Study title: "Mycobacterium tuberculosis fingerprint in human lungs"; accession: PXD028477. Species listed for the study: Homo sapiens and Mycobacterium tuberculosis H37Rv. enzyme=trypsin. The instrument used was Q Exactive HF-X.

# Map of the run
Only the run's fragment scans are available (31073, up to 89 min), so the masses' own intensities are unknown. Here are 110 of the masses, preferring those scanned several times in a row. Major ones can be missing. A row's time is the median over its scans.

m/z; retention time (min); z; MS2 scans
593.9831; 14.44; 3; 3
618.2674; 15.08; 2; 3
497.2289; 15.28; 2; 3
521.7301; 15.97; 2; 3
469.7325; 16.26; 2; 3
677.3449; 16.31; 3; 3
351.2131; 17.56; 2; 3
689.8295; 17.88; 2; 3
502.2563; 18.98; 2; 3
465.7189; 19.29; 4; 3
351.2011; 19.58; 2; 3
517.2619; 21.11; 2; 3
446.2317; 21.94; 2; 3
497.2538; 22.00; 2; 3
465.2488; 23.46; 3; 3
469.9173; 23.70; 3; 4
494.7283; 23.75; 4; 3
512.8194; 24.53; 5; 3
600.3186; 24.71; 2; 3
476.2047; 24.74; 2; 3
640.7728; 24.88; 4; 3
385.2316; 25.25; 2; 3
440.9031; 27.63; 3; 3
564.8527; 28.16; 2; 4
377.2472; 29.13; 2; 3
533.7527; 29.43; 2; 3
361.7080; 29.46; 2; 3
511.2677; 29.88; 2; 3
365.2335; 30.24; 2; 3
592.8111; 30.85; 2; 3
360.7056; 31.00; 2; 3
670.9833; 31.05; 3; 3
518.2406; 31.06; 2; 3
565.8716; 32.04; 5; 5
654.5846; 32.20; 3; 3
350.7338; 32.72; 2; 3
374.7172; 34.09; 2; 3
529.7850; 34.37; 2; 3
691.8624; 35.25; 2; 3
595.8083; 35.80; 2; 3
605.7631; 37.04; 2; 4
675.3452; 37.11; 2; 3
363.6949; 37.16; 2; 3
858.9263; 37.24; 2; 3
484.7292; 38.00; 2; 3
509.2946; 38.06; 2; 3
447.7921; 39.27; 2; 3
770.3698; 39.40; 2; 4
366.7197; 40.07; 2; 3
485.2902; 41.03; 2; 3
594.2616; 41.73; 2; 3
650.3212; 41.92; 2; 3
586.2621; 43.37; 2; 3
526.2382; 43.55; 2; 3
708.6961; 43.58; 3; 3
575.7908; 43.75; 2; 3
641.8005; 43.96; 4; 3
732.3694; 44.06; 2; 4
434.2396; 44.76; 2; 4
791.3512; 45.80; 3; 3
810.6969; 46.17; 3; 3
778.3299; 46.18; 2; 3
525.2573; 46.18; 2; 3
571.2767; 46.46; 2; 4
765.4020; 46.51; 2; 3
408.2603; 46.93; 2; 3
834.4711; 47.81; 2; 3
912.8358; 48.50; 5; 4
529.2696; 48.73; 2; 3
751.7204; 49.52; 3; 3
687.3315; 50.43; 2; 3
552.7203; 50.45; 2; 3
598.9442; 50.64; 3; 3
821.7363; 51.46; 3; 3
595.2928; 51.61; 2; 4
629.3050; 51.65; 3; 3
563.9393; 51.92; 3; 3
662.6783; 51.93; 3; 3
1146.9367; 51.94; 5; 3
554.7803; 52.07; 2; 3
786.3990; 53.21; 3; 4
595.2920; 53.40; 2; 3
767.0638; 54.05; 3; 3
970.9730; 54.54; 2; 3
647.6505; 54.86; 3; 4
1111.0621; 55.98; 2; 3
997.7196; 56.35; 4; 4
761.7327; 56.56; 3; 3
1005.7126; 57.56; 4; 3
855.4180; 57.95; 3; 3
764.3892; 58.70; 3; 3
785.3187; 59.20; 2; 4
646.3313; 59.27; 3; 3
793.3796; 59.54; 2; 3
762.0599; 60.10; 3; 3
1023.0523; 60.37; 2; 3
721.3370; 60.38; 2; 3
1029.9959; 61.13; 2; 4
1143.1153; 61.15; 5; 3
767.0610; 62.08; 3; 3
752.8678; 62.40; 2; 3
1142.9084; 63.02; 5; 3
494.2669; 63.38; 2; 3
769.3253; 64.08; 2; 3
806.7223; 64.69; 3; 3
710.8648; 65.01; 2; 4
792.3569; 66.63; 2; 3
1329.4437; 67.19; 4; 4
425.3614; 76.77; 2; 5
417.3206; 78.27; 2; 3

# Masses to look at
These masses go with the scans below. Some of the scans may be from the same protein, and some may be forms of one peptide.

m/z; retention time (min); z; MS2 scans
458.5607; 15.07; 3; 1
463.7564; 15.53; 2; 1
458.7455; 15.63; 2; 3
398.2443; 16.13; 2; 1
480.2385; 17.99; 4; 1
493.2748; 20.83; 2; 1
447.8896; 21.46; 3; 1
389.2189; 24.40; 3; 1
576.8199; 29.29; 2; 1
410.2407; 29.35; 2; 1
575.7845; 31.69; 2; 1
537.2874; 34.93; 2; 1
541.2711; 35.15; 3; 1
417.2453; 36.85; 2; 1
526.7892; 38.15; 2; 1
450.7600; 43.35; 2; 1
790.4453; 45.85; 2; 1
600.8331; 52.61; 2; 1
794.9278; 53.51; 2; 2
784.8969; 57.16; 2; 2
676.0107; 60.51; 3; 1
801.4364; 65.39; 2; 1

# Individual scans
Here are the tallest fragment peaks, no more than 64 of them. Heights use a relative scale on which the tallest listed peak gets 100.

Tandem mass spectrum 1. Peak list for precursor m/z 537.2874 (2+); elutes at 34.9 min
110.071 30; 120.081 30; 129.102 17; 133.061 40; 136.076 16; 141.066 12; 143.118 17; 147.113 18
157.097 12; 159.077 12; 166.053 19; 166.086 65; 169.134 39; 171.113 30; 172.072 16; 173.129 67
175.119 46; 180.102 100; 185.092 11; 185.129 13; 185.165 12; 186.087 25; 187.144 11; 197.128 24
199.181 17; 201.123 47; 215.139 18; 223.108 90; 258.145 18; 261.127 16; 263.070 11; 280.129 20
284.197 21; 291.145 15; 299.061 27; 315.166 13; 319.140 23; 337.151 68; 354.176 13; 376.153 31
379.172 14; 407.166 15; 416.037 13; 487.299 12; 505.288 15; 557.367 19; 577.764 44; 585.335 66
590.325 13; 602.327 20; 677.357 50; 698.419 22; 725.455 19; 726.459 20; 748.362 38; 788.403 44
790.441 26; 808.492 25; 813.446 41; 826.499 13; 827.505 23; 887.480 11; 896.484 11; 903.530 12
Potential peptides:
- IM[Oxidation]DLPAEIR | 0.90
Labelled peaks: 175.119 (y1), 585.335 (y5), 698.419 (y6), 813.446 (y7), 261.127 (b2), 376.153 (b3), 896.484 (y8-CH4SO), 197.128 (b2-CH4SO), 505.288 (prec-CH4SO^2)

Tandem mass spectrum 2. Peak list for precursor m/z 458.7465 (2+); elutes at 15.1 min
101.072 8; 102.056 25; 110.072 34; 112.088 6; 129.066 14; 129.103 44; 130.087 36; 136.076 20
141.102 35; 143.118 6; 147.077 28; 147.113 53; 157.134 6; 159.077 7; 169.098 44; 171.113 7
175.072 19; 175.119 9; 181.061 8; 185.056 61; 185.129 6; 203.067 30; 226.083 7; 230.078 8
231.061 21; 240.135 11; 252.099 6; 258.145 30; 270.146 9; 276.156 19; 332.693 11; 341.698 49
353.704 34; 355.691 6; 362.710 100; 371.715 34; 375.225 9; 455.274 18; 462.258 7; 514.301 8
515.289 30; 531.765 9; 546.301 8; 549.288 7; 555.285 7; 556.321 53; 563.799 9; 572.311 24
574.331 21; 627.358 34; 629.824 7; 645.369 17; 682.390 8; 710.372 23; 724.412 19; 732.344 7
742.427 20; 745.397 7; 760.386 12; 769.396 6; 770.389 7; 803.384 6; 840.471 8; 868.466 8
Potential peptides:
- RPNSSVEK | 0.90
Labelled peaks: 147.113 (y1), 276.156 (y2), 375.225 (y3), 462.258 (y4), 549.288 (y5), 760.386 (y7), 770.389 (b7), 129.103 (y1-H2O), 130.087 (y1-NH3), 258.145 (y2-H2O), 102.056 (imm. E), 112.088 (imm. R-NH3)

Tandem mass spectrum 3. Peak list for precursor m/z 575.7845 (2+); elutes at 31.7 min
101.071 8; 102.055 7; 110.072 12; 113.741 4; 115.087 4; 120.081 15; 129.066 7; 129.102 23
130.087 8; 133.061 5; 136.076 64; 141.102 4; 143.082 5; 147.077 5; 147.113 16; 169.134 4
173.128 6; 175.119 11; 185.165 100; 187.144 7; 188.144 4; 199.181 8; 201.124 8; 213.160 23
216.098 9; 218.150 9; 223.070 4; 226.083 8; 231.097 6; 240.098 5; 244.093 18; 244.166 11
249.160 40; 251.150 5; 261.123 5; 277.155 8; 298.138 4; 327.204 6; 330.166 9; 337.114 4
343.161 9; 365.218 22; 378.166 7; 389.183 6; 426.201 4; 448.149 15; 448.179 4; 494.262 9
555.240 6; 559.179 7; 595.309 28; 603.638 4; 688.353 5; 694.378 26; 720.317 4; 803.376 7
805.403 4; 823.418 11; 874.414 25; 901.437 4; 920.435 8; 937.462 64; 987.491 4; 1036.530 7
Potential peptides:
- YLADDLDTPK | 0.99
Labelled peaks: 147.113 (y1), 244.166 (y2), 688.353 (y6), 803.376 (y7), 874.414 (y8), 987.491 (y9), 277.155 (b2), 129.102 (y1-H2O), 130.087 (y1-NH3), 327.204 (y3-H2O), 249.160 (a2), 330.166 (int(LDT)), 136.076 (imm. Y)

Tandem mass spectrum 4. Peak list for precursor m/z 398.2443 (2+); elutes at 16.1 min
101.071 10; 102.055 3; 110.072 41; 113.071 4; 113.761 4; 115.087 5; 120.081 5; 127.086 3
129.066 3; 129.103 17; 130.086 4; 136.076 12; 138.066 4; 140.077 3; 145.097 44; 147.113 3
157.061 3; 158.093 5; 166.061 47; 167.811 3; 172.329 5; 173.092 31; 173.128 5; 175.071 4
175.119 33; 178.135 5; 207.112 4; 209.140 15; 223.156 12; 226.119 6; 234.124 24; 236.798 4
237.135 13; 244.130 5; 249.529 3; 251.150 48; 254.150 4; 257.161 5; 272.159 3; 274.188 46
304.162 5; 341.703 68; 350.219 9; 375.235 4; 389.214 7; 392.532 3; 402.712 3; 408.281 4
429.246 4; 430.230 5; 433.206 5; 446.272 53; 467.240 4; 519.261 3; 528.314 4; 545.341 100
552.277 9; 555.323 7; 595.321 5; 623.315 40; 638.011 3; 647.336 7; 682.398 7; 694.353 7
Potential peptides:
- IHVATVR | 0.99
Labelled peaks: 175.119 (y1), 274.188 (y2), 375.235 (y3), 446.272 (y4), 545.341 (y5), 682.398 (y6), 341.703 (y6^2), 251.150 (b2), 350.219 (b3), 158.093 (y1-NH3), 257.161 (y2-NH3), 429.246 (y4-NH3), 528.314 (y5-NH3), 223.156 (a2), 209.140 (int(HV-CO)), 237.135 (int(HV)), 254.150 (int(VAT-H2O)), 272.159 (int(VAT)), 110.072 (imm. H)
Another precursor seems to contribute: TAAYDVR, 2+, precursor 398.20. Ions: 173.092 (b2), 244.130 (b3), 389.214 (y3), 552.277 (y4), 623.315 (y5), 694.353 (y6)

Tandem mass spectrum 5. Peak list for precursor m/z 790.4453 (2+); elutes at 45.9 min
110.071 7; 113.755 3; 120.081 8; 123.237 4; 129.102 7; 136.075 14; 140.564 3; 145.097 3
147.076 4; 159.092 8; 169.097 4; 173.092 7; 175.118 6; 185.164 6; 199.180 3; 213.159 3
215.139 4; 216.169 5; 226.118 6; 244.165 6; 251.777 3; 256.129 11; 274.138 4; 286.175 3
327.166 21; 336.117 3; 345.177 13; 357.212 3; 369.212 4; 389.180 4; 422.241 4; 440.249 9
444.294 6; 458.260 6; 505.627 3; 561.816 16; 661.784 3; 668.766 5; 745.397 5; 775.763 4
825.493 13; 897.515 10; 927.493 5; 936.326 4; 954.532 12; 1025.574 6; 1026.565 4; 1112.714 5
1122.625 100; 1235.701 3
Potential peptides:
- TATALPAGPAAVDVVAR | 0.99
Labelled peaks: 175.118 (y1), 444.294 (y4), 897.515 (y9), 954.532 (y10), 1025.574 (y11), 1122.625 (y12), 561.816 (y12^2), 1235.701 (y13), 173.092 (b2), 274.138 (b3), 345.177 (b4), 458.260 (b5), 256.129 (b3-H2O), 327.166 (b4-H2O), 440.249 (b5-H2O), 145.097 (a2), 169.097 (int(PA)), 226.118 (int(PAG)), 286.175 (int(TAL)), 357.212 (int(ATAL))

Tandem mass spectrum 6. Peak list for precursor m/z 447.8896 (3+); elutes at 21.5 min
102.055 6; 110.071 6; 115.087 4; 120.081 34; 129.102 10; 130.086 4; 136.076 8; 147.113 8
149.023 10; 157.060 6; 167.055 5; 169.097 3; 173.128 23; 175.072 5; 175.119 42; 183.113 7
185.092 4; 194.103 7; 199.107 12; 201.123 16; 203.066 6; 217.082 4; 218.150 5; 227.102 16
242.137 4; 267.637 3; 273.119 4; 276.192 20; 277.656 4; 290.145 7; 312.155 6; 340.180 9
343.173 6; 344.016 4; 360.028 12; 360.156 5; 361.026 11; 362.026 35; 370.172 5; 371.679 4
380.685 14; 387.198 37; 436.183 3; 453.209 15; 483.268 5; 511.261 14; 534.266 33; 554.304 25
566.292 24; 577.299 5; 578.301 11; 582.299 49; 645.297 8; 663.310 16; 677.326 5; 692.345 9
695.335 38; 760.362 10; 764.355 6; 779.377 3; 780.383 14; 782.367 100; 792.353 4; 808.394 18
Potential peptides:
- GERPAAPEFPDR | 0.99
Labelled peaks: 175.119 (y1), 290.145 (y2), 387.198 (y3), 194.103 (y3^2), 534.266 (y4), 267.637 (y4^2), 663.310 (y5), 760.362 (y6), 380.685 (y6^2), 578.301 (y10^2), 343.173 (b3), 511.261 (b5), 582.299 (b6), 340.180 (b7^2), 808.394 (b8), 273.119 (y2-NH3), 370.172 (y3-NH3), 645.297 (y5-H2O), 371.679 (y6-H2O^2), 483.268 (a5), 554.304 (a6), 360.156 (int(FPD)), 102.055 (imm. E), 120.081 (imm. F)
Another precursor seems to contribute: ISELYDR, 2+, precursor 448.23. Ions: 201.123 (b2), 453.209 (y3), 566.292 (y4), 695.335 (y5), 782.367 (y6)

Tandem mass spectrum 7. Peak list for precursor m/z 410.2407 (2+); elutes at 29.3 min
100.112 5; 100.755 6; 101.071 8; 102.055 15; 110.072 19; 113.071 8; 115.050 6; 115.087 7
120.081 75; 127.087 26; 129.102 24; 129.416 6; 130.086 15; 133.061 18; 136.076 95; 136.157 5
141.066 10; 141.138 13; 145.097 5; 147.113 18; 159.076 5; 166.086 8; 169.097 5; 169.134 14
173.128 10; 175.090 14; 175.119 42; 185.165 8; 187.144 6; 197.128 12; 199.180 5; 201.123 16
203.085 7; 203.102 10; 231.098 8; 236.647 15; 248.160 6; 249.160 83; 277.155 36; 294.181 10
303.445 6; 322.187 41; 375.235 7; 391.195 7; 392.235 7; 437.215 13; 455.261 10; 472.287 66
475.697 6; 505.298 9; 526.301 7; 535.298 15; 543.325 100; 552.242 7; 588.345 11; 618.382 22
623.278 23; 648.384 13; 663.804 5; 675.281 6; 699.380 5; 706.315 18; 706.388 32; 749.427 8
Potential peptides:
- LYAPSLR | 0.98
Labelled peaks: 175.119 (y1), 375.235 (y3), 472.287 (y4), 236.647 (y4^2), 543.325 (y5), 706.388 (y6), 277.155 (b2), 455.261 (y4-NH3), 526.301 (y5-NH3), 249.160 (a2), 169.097 (int(AP)), 173.128 (int(SL-CO)), 201.123 (int(SL)), 136.076 (imm. Y)

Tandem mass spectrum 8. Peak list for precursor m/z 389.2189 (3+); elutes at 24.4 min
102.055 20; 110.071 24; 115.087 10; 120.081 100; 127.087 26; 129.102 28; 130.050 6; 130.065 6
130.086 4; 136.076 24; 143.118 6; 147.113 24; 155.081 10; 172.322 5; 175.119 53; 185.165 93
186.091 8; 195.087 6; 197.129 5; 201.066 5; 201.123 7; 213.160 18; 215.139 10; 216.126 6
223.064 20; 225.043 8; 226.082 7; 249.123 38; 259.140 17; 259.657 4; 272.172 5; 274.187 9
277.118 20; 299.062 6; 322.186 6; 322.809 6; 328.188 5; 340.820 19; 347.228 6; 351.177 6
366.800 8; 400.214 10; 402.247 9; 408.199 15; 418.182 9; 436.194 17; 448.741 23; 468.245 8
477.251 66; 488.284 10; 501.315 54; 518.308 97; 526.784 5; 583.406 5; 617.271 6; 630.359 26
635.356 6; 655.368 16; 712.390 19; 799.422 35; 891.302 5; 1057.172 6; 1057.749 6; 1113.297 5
Potential peptides:
- LVGPSGHPVFR | 0.90
Labelled peaks: 175.119 (y1), 322.186 (y2), 518.308 (y4), 259.657 (y4^2), 655.368 (y5), 328.188 (y5^2), 712.390 (y6), 799.422 (y7), 400.214 (y7^2), 448.741 (y8^2), 477.251 (y9^2), 526.784 (y10^2), 213.160 (b2), 468.245 (y9-H2O^2), 185.165 (a2), 127.087 (int(GP-CO)), 155.081 (int(GP)), 195.087 (int(GH)), 197.129 (int(PV)), 110.071 (imm. H), 120.081 (imm. F)

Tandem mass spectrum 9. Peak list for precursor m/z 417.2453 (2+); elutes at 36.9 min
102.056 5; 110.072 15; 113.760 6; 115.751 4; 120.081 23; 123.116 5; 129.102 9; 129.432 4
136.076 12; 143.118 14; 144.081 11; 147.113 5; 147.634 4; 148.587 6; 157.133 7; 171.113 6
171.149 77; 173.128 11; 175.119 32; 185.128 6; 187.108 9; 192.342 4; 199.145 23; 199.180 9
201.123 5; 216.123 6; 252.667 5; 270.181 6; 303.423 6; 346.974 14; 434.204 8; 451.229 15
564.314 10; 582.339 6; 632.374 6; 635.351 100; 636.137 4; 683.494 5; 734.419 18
Potential peptides:
- VVALFER | 0.90
Labelled peaks: 175.119 (y1), 451.229 (y3), 564.314 (y4), 635.351 (y5), 734.419 (y6), 199.145 (b2), 270.181 (b3), 434.204 (y3-NH3), 171.149 (a2), 143.118 (int(VA-CO)), 157.133 (int(AL-CO)), 171.113 (int(VA)), 185.128 (int(AL)), 102.056 (imm. E), 120.081 (imm. F)

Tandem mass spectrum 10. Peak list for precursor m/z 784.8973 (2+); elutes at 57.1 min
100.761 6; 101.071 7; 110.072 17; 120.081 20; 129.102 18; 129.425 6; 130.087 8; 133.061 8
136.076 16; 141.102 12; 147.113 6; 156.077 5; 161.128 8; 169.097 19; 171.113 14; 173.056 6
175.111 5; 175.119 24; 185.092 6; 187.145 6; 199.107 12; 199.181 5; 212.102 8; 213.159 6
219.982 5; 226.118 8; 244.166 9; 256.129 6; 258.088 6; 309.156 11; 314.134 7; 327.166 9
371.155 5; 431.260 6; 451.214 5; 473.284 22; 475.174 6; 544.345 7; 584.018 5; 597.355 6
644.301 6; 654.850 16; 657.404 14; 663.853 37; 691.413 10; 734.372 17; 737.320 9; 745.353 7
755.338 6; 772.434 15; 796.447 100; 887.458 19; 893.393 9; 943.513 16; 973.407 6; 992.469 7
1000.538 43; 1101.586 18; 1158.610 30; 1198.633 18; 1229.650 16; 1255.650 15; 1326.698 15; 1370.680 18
Potential peptides:
- TPDGPTGFPPGLWAR | 0.99
Labelled peaks: 175.119 (y1), 796.447 (y7), 943.513 (y8), 1000.538 (y9), 1101.586 (y10), 1198.633 (y11), 1255.650 (y12), 1370.680 (y13), 734.372 (y14^2), 199.107 (b2), 314.134 (b3), 371.155 (b4), 755.338 (b8-H2O), 171.113 (a2), 256.129 (int(GPT)), 120.081 (imm. F)
Another precursor seems to contribute: AGLPAGTLDDAIGQLR, 2+, precursor 784.43. Ions: 473.284 (y4), 657.404 (y6), 772.434 (y7), 887.458 (y8), 1158.610 (y11), 1229.650 (y12), 1326.698 (y13)

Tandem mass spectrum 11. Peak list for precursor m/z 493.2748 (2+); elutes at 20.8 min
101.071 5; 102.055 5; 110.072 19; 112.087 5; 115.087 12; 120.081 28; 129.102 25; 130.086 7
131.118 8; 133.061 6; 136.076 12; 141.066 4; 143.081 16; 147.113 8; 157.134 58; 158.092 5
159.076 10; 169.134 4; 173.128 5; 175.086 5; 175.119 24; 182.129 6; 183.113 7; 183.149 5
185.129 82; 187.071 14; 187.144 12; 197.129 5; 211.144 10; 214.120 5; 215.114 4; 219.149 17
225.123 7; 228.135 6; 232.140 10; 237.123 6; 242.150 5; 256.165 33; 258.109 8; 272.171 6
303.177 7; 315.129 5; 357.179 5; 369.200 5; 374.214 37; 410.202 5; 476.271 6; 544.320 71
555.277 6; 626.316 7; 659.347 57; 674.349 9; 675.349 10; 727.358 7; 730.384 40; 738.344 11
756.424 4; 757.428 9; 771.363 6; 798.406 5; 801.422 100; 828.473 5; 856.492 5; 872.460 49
Potential peptides:
- IAAADGIAAGR | 0.99
Labelled peaks: 175.119 (y1), 232.140 (y2), 303.177 (y3), 374.214 (y4), 544.320 (y6), 659.347 (y7), 730.384 (y8), 801.422 (y9), 872.460 (y10), 185.129 (b2), 256.165 (b3), 158.092 (y1-NH3), 215.114 (y2-NH3), 357.179 (y8-NH3^2), 157.134 (a2), 115.087 (int(AA-CO)), 143.081 (int(AA)), 159.076 (int(AD-CO)), 187.071 (int(AD)), 214.120 (int(AAA)), 242.150 (int(GIA)), 258.109 (int(AAD)), 315.129 (int(AADG)), 112.087 (imm. R-NH3)

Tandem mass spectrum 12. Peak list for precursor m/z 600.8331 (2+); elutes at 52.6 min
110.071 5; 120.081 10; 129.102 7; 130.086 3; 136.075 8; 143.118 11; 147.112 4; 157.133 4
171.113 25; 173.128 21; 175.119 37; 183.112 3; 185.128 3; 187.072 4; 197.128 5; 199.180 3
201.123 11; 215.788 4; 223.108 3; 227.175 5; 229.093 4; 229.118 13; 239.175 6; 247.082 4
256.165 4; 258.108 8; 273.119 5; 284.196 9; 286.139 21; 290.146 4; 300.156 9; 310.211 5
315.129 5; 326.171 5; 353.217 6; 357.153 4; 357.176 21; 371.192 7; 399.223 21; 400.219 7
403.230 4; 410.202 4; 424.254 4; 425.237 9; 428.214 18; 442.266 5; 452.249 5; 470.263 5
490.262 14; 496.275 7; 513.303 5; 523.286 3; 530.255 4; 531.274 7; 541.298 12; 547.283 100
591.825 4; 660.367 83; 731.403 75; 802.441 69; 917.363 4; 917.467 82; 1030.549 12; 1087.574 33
Potential peptides:
- LGLDAALGSIDR | 0.99
Labelled peaks: 175.119 (y1), 290.146 (y2), 403.230 (y3), 490.262 (y4), 547.283 (y5), 660.367 (y6), 731.403 (y7), 802.441 (y8), 917.467 (y9), 1030.549 (y10), 1087.574 (y11), 171.113 (b2), 284.196 (b3), 399.223 (b4), 470.263 (b5), 541.298 (b6), 273.119 (y2-NH3), 530.255 (y5-NH3), 452.249 (b5-H2O), 523.286 (b6-H2O), 143.118 (a2), 442.266 (a5), 513.303 (a6), 591.825 (prec-H2O^2), 157.133 (int(AL-CO)), 173.128 (int(SI-CO)), 183.112 (int(SI-H2O)), 185.128 (int(AL)), 187.072 (int(DA)), 201.123 (int(SI)), 229.118 (int(LD)), 256.165 (int(AAL)), 258.108 (int(DAA)), 286.139 (int(GLD)), 300.156 (int(LDA)), 357.176 (int(GLDA)), 371.192 (int(LDAA))

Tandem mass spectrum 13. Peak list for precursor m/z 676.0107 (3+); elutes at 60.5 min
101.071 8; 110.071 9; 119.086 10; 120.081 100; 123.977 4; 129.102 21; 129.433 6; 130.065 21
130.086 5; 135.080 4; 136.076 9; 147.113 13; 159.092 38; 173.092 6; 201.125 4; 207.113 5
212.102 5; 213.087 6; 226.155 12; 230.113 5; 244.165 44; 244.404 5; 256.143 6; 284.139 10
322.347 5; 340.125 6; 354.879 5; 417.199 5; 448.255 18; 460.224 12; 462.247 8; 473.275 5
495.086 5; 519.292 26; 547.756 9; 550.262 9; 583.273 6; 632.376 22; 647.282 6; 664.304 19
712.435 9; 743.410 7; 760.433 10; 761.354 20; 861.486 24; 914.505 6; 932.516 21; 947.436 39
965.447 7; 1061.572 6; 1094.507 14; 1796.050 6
Potential peptides:
- NPLHSDPWFATQLAGFPK | 0.99
Labelled peaks: 147.113 (y1), 244.165 (y2), 448.255 (y4), 519.292 (y5), 632.376 (y6), 760.433 (y7), 861.486 (y8), 932.516 (y9), 212.102 (b2), 462.247 (b4), 664.304 (b6), 761.354 (b7), 947.436 (b8), 1094.507 (b9), 547.756 (b9^2), 583.273 (b10^2), 129.102 (y1-H2O), 130.086 (y1-NH3), 226.155 (y2-H2O), 743.410 (y7-NH3), 914.505 (y9-H2O), 1061.572 (y10-H2O), 647.282 (b6-NH3), 173.092 (int(AT)), 213.087 (int(DP)), 230.113 (int(TQ)), 256.143 (int(PW-CO)), 284.139 (int(PW)), 340.125 (int(HSD)), 550.262 (int(PLHSD)), 101.071 (imm. Q), 110.071 (imm. H), 120.081 (imm. F), 159.092 (imm. W)

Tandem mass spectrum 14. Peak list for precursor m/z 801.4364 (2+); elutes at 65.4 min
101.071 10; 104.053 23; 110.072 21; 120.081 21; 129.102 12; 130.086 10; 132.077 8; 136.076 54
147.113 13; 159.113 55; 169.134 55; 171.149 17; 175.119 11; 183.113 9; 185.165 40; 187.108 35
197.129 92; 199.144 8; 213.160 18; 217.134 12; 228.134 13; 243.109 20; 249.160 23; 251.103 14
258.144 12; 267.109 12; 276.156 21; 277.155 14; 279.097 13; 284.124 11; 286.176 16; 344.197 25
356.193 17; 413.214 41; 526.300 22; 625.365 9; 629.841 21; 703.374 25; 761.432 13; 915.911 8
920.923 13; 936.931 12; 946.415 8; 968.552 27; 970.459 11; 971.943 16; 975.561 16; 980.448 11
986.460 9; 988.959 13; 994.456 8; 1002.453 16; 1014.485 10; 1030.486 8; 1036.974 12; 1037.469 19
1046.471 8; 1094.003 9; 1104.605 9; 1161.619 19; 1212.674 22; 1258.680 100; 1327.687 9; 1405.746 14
Potential peptides:
- PVFPGETLSTVIWR | 0.99
Labelled peaks: 175.119 (y1), 761.432 (y6), 975.561 (y8), 1104.605 (y9), 1161.619 (y10), 1258.680 (y11), 629.841 (y11^2), 1405.746 (y12), 703.374 (y12^2), 197.129 (b2), 344.197 (b3), 169.134 (a2), 284.124 (int(PGE)), 120.081 (imm. F)

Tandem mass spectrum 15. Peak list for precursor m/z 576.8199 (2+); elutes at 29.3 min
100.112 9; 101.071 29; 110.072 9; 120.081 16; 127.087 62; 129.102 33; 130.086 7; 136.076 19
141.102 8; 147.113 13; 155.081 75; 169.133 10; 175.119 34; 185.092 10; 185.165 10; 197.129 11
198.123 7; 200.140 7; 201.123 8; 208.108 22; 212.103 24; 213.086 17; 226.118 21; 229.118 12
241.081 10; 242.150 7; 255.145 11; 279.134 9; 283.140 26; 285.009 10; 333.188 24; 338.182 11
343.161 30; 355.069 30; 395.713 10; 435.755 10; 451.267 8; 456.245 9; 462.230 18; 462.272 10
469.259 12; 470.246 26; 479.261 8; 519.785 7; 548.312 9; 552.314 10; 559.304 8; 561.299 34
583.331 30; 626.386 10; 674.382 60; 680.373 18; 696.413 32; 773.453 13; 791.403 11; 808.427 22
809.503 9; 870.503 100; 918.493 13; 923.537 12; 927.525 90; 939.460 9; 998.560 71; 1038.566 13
Potential peptides:
- GPAGPVLVEASR | 0.99
Labelled peaks: 175.119 (y1), 333.188 (y3), 462.230 (y4), 561.299 (y5), 674.382 (y6), 773.453 (y7), 870.503 (y8), 435.755 (y8^2), 927.525 (y9), 998.560 (y10), 548.312 (y11^2), 155.081 (b2), 226.118 (b3), 283.140 (b4), 479.261 (b6), 208.108 (b3-H2O), 127.087 (a2), 198.123 (a3), 255.145 (a4), 451.267 (a6), 169.133 (int(PV-CO)), 197.129 (int(PV)), 201.123 (int(VE-CO)), 229.118 (int(VE))

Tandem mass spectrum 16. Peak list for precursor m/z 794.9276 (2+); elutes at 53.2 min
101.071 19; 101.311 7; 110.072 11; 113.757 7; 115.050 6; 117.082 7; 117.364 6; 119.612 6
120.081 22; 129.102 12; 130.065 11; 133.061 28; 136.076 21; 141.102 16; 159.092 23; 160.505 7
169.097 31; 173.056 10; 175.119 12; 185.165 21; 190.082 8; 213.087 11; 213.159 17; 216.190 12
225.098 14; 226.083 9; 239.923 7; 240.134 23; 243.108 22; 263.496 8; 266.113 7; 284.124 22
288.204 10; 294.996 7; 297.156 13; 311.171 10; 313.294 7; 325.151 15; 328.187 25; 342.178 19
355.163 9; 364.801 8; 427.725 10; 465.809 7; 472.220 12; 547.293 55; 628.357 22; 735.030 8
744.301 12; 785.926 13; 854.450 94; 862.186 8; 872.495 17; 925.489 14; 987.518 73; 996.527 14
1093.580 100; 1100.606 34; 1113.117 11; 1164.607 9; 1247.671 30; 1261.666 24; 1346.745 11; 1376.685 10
Potential peptides:
- LVDPAPAAPEGPWLR | 0.99
Labelled peaks: 175.119 (y1), 288.204 (y2), 628.357 (y5), 854.450 (y7), 427.725 (y7^2), 925.489 (y8), 996.527 (y9), 1093.580 (y10), 547.293 (y10^2), 1164.607 (y11), 1261.666 (y12), 1376.685 (y13), 213.159 (b2), 328.187 (b3), 185.165 (a2), 785.926 (prec-H2O^2), 141.102 (int(PA-CO)), 169.097 (int(PA)), 213.087 (int(DP)), 240.134 (int(APA)), 284.124 (int(DPA)), 311.171 (int(APAA)), 355.163 (int(APEG)), 159.092 (imm. W)
Another precursor seems to contribute: QNVFLDGNSNLVLR, 2+, precursor 794.93. Ions: 243.108 (b2), 342.178 (b3), 872.495 (y8), 987.518 (y9), 1100.606 (y10), 1247.671 (y11), 1346.745 (y12)

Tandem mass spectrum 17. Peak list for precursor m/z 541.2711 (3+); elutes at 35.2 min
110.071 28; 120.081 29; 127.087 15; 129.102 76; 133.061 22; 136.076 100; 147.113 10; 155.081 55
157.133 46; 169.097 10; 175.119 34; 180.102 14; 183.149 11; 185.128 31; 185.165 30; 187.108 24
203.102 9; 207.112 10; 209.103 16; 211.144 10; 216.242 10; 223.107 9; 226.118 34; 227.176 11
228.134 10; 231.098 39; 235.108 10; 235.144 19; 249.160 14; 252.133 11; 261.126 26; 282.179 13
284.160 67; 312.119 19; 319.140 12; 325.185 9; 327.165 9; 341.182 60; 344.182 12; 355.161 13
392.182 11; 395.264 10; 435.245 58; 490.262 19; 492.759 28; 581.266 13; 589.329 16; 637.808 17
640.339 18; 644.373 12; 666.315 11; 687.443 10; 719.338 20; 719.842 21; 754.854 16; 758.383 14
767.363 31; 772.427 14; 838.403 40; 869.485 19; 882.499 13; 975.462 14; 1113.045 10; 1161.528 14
Potential peptides:
- LAYLDAHATSQFER | 0.99
Labelled peaks: 175.119 (y1), 226.118 (y3^2), 666.315 (y5), 767.363 (y6), 838.403 (y7), 975.462 (y8), 1161.528 (y10), 581.266 (y10^2), 637.808 (y11^2), 719.338 (y12^2), 754.854 (y13^2), 185.128 (b2), 157.133 (a2), 392.182 (int(YLD)), 110.071 (imm. H), 120.081 (imm. F), 136.076 (imm. Y), 719.842 (y12^2 isotope)

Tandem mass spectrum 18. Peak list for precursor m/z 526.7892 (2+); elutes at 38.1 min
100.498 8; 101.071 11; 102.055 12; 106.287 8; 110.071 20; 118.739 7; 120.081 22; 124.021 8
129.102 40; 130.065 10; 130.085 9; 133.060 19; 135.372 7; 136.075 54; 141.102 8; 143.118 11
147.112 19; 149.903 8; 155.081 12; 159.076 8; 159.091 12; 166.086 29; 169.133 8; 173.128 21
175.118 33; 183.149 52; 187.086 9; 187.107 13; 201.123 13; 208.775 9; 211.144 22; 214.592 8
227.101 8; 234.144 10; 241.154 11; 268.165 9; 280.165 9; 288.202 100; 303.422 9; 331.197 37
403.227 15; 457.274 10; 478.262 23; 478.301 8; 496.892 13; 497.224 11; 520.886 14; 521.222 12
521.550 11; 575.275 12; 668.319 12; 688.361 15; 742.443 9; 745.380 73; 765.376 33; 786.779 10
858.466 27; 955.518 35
Potential peptides:
- PPIGLGDDLR | 0.99
Labelled peaks: 175.118 (y1), 288.202 (y2), 403.227 (y3), 575.275 (y5), 688.361 (y6), 745.380 (y7), 858.466 (y8), 955.518 (y9), 478.262 (y9^2), 478.301 (b5), 765.376 (b8), 268.165 (int(PIG))

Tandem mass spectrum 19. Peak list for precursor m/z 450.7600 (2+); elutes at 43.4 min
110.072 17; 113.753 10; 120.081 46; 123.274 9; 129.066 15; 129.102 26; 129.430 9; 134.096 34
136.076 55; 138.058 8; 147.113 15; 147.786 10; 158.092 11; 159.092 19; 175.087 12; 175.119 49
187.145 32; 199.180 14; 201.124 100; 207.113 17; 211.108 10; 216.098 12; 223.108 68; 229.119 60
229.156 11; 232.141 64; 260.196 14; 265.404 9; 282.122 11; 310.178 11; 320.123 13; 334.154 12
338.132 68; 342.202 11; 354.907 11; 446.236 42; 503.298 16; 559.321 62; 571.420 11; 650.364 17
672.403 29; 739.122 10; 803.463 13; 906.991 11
Potential peptides:
- DLLIVDGR | 0.98
Labelled peaks: 175.119 (y1), 232.141 (y2), 446.236 (y4), 559.321 (y5), 672.403 (y6), 229.119 (b2), 342.202 (b3), 158.092 (y1-NH3), 211.108 (b2-H2O), 201.124 (a2)

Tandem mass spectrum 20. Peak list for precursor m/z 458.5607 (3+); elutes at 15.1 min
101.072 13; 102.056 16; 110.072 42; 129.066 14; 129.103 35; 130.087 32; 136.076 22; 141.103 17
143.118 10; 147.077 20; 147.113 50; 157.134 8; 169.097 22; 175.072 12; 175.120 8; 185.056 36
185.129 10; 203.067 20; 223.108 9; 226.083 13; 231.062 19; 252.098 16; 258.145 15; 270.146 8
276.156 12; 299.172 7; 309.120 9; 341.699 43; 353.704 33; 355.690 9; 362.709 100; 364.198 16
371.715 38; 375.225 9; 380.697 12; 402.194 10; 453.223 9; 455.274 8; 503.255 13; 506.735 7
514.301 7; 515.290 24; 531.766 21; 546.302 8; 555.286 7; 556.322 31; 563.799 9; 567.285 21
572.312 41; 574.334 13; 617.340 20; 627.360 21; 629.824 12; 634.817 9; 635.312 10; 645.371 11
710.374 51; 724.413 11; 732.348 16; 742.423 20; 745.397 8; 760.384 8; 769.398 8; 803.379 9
Against scan 2, the neutral mass is about 457.18 Da heavier. The peaks in common include that scan's y1, y2, y3 and y7.
Potential peptides:
- DDNLRPNSSVEK | 0.99
Labelled peaks: 147.113 (y1), 276.156 (y2), 375.225 (y3), 760.384 (y7), 380.697 (y7^2), 515.290 (y9^2), 572.312 (y10^2), 629.824 (y11^2), 231.062 (b2), 129.103 (y1-H2O), 130.087 (y1-NH3), 258.145 (y2-H2O), 563.799 (y10-NH3^2), 203.067 (a2), 102.056 (imm. E)

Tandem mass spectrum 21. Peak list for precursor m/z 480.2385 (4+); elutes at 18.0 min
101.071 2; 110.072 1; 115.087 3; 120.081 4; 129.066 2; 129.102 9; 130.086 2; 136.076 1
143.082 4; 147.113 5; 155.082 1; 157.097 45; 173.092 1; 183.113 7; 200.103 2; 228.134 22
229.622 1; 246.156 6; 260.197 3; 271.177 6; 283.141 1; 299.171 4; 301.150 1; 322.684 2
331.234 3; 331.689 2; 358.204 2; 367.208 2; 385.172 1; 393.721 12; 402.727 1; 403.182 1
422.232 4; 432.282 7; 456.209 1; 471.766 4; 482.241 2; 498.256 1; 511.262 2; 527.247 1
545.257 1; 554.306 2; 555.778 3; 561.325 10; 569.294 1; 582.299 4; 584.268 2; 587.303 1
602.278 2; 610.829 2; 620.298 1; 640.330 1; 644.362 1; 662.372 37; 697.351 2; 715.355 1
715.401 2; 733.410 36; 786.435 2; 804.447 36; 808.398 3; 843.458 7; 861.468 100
Compared with scan 6, this peptide measures about 576.28 Da heavier. The peaks in common include scan 6's b5, b6 and b8. Moved by the same mass, divided by the ion's charge: that scan's y3^2 to 482.241 (y8^2 here), y4^2 to 555.778 (y9^2 here).
Potential peptides:
- GERPAAPEFPDRHPDAR | 0.90
Labelled peaks: 246.156 (y2), 229.622 (y4^2), 482.241 (y8^2), 555.778 (y9^2), 620.298 (y10^2), 511.262 (b5), 582.299 (b6), 808.398 (b8), 584.268 (b11^2), 283.141 (b6-NH3^2), 554.306 (a6), 110.072 (imm. H), 120.081 (imm. F)
Another precursor seems to contribute: VGAATETALK, 2+, precursor 480.77. Ions: 147.113 (y1), 157.097 (b2), 228.134 (b3), 260.197 (y2), 299.171 (b4), 331.234 (y3), 432.282 (y4), 561.325 (y5), 662.372 (y6), 733.410 (y7), 804.447 (y8), 861.468 (y9)

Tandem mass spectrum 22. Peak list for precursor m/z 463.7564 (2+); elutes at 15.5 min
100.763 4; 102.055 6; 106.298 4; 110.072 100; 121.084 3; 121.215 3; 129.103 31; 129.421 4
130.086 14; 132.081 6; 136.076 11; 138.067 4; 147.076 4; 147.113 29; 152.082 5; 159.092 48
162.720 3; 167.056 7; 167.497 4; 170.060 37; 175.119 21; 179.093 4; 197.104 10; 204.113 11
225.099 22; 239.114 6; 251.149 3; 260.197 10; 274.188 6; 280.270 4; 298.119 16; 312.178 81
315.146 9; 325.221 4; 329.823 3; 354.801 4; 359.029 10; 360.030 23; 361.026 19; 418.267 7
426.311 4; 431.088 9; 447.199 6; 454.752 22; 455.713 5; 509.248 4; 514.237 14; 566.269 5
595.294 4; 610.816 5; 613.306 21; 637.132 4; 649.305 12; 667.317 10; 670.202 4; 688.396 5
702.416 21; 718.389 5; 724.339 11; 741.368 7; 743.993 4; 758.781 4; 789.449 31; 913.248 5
Potential peptides:
- HSGGGIGTLK | 0.99
Labelled peaks: 147.113 (y1), 260.197 (y2), 418.267 (y4), 702.416 (y8), 789.449 (y9), 225.099 (b2), 509.248 (b6), 566.269 (b7), 667.317 (b8), 129.103 (y1-H2O), 130.086 (y1-NH3), 649.305 (b8-H2O), 197.104 (a2), 454.752 (prec-H2O^2), 110.072 (imm. H)

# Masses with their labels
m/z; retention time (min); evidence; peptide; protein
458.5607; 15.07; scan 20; DDNLRPNSSVEK; fadA2
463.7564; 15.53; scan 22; HSGGGIGTLK; fadD12
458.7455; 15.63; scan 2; RPNSSVEK; fadA2
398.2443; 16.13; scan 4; IHVATVR; fadD26
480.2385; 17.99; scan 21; GERPAAPEFPDRHPDAR; htdY
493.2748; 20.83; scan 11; IAAADGIAAGR; fadA2
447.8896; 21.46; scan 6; GERPAAPEFPDR; htdY
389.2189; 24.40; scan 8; LVGPSGHPVFR; Rv2624c
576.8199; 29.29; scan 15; GPAGPVLVEASR; Rv2624c
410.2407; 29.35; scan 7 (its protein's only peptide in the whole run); LYAPSLR; aftB (or a close relative) (rests on one peptide)
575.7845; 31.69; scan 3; YLADDLDTPK; mshC
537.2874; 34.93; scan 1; IM[Oxidation]DLPAEIR; fadD12
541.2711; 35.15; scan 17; LAYLDAHATSQFER; Secreted protein (I6X7P2)
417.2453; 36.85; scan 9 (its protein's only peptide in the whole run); VVALFER; Lon N-terminal domain-containing protein (P96280) (rests on one peptide)
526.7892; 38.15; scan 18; PPIGLGDDLR; fadA2
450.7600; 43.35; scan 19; DLLIVDGR; fadD26
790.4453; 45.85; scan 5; TATALPAGPAAVDVVAR; mshC
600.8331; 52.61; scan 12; LGLDAALGSIDR; fadA2
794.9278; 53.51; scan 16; LVDPAPAAPEGPWLR; fadD26
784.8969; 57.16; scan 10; TPDGPTGFPPGLWAR; Secreted protein (I6X7P2)
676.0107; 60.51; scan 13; NPLHSDPWFATQLAGFPK; htdY
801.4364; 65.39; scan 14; PVFPGETLSTVIWR; htdY

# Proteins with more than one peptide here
- Scans 1 and 22: 2 peptides of Long-chain-fatty-acid--CoA ligase FadD13 (fadD12, O06831, Mycobacterium tuberculosis). These scans cover residues 212-221 and 293-301 of its 535 residues.
- Scans 2, 11, 12, 18 and 20: 5 peptides of Probable acetyl-CoA acyltransferase FadA2 (3-ketoacyl-CoA thiolase) (Beta-ketothiolase) (fadA2, O86361, Mycobacterium tuberculosis). These scans cover residues 107-117, 132-141, 234-245 and 365-376 of its 440 residues.
- Scans 3 and 5: 2 peptides of L-cysteine:1D-myo-inositol 2-amino-2-deoxy-alpha-D-glucopyranoside ligase (mshC, P9WJM9, Mycobacterium tuberculosis). These scans cover residues 347-363 and 367-376 of its 414 residues.
- Scans 4, 16 and 19: 3 peptides of Long-chain-fatty-acid--AMP ligase FadD26 (fadD26, P9WQ43, Mycobacterium tuberculosis). These scans cover residues 303-309, 431-445 and 465-472 of its 583 residues.
- Scans 6, 13, 14 and 21: 4 peptides of 3-hydroxyacyl-thioester dehydratase Y (htdY, I6YBZ8, Mycobacterium tuberculosis). These scans cover residues 152-168, 188-205 and 243-256 of its 290 residues.
- Scans 8 and 15: 2 peptides of Universal stress protein Rv2624c (Rv2624c, P9WFD5, Mycobacterium tuberculosis). These scans cover residues 90-101 and 251-261 of its 272 residues.
- Scans 10 and 17: 2 peptides of Secreted protein (Rv3572, I6X7P2, Mycobacterium tuberculosis). These scans cover residues 66-80 and 91-104 of its 176 residues.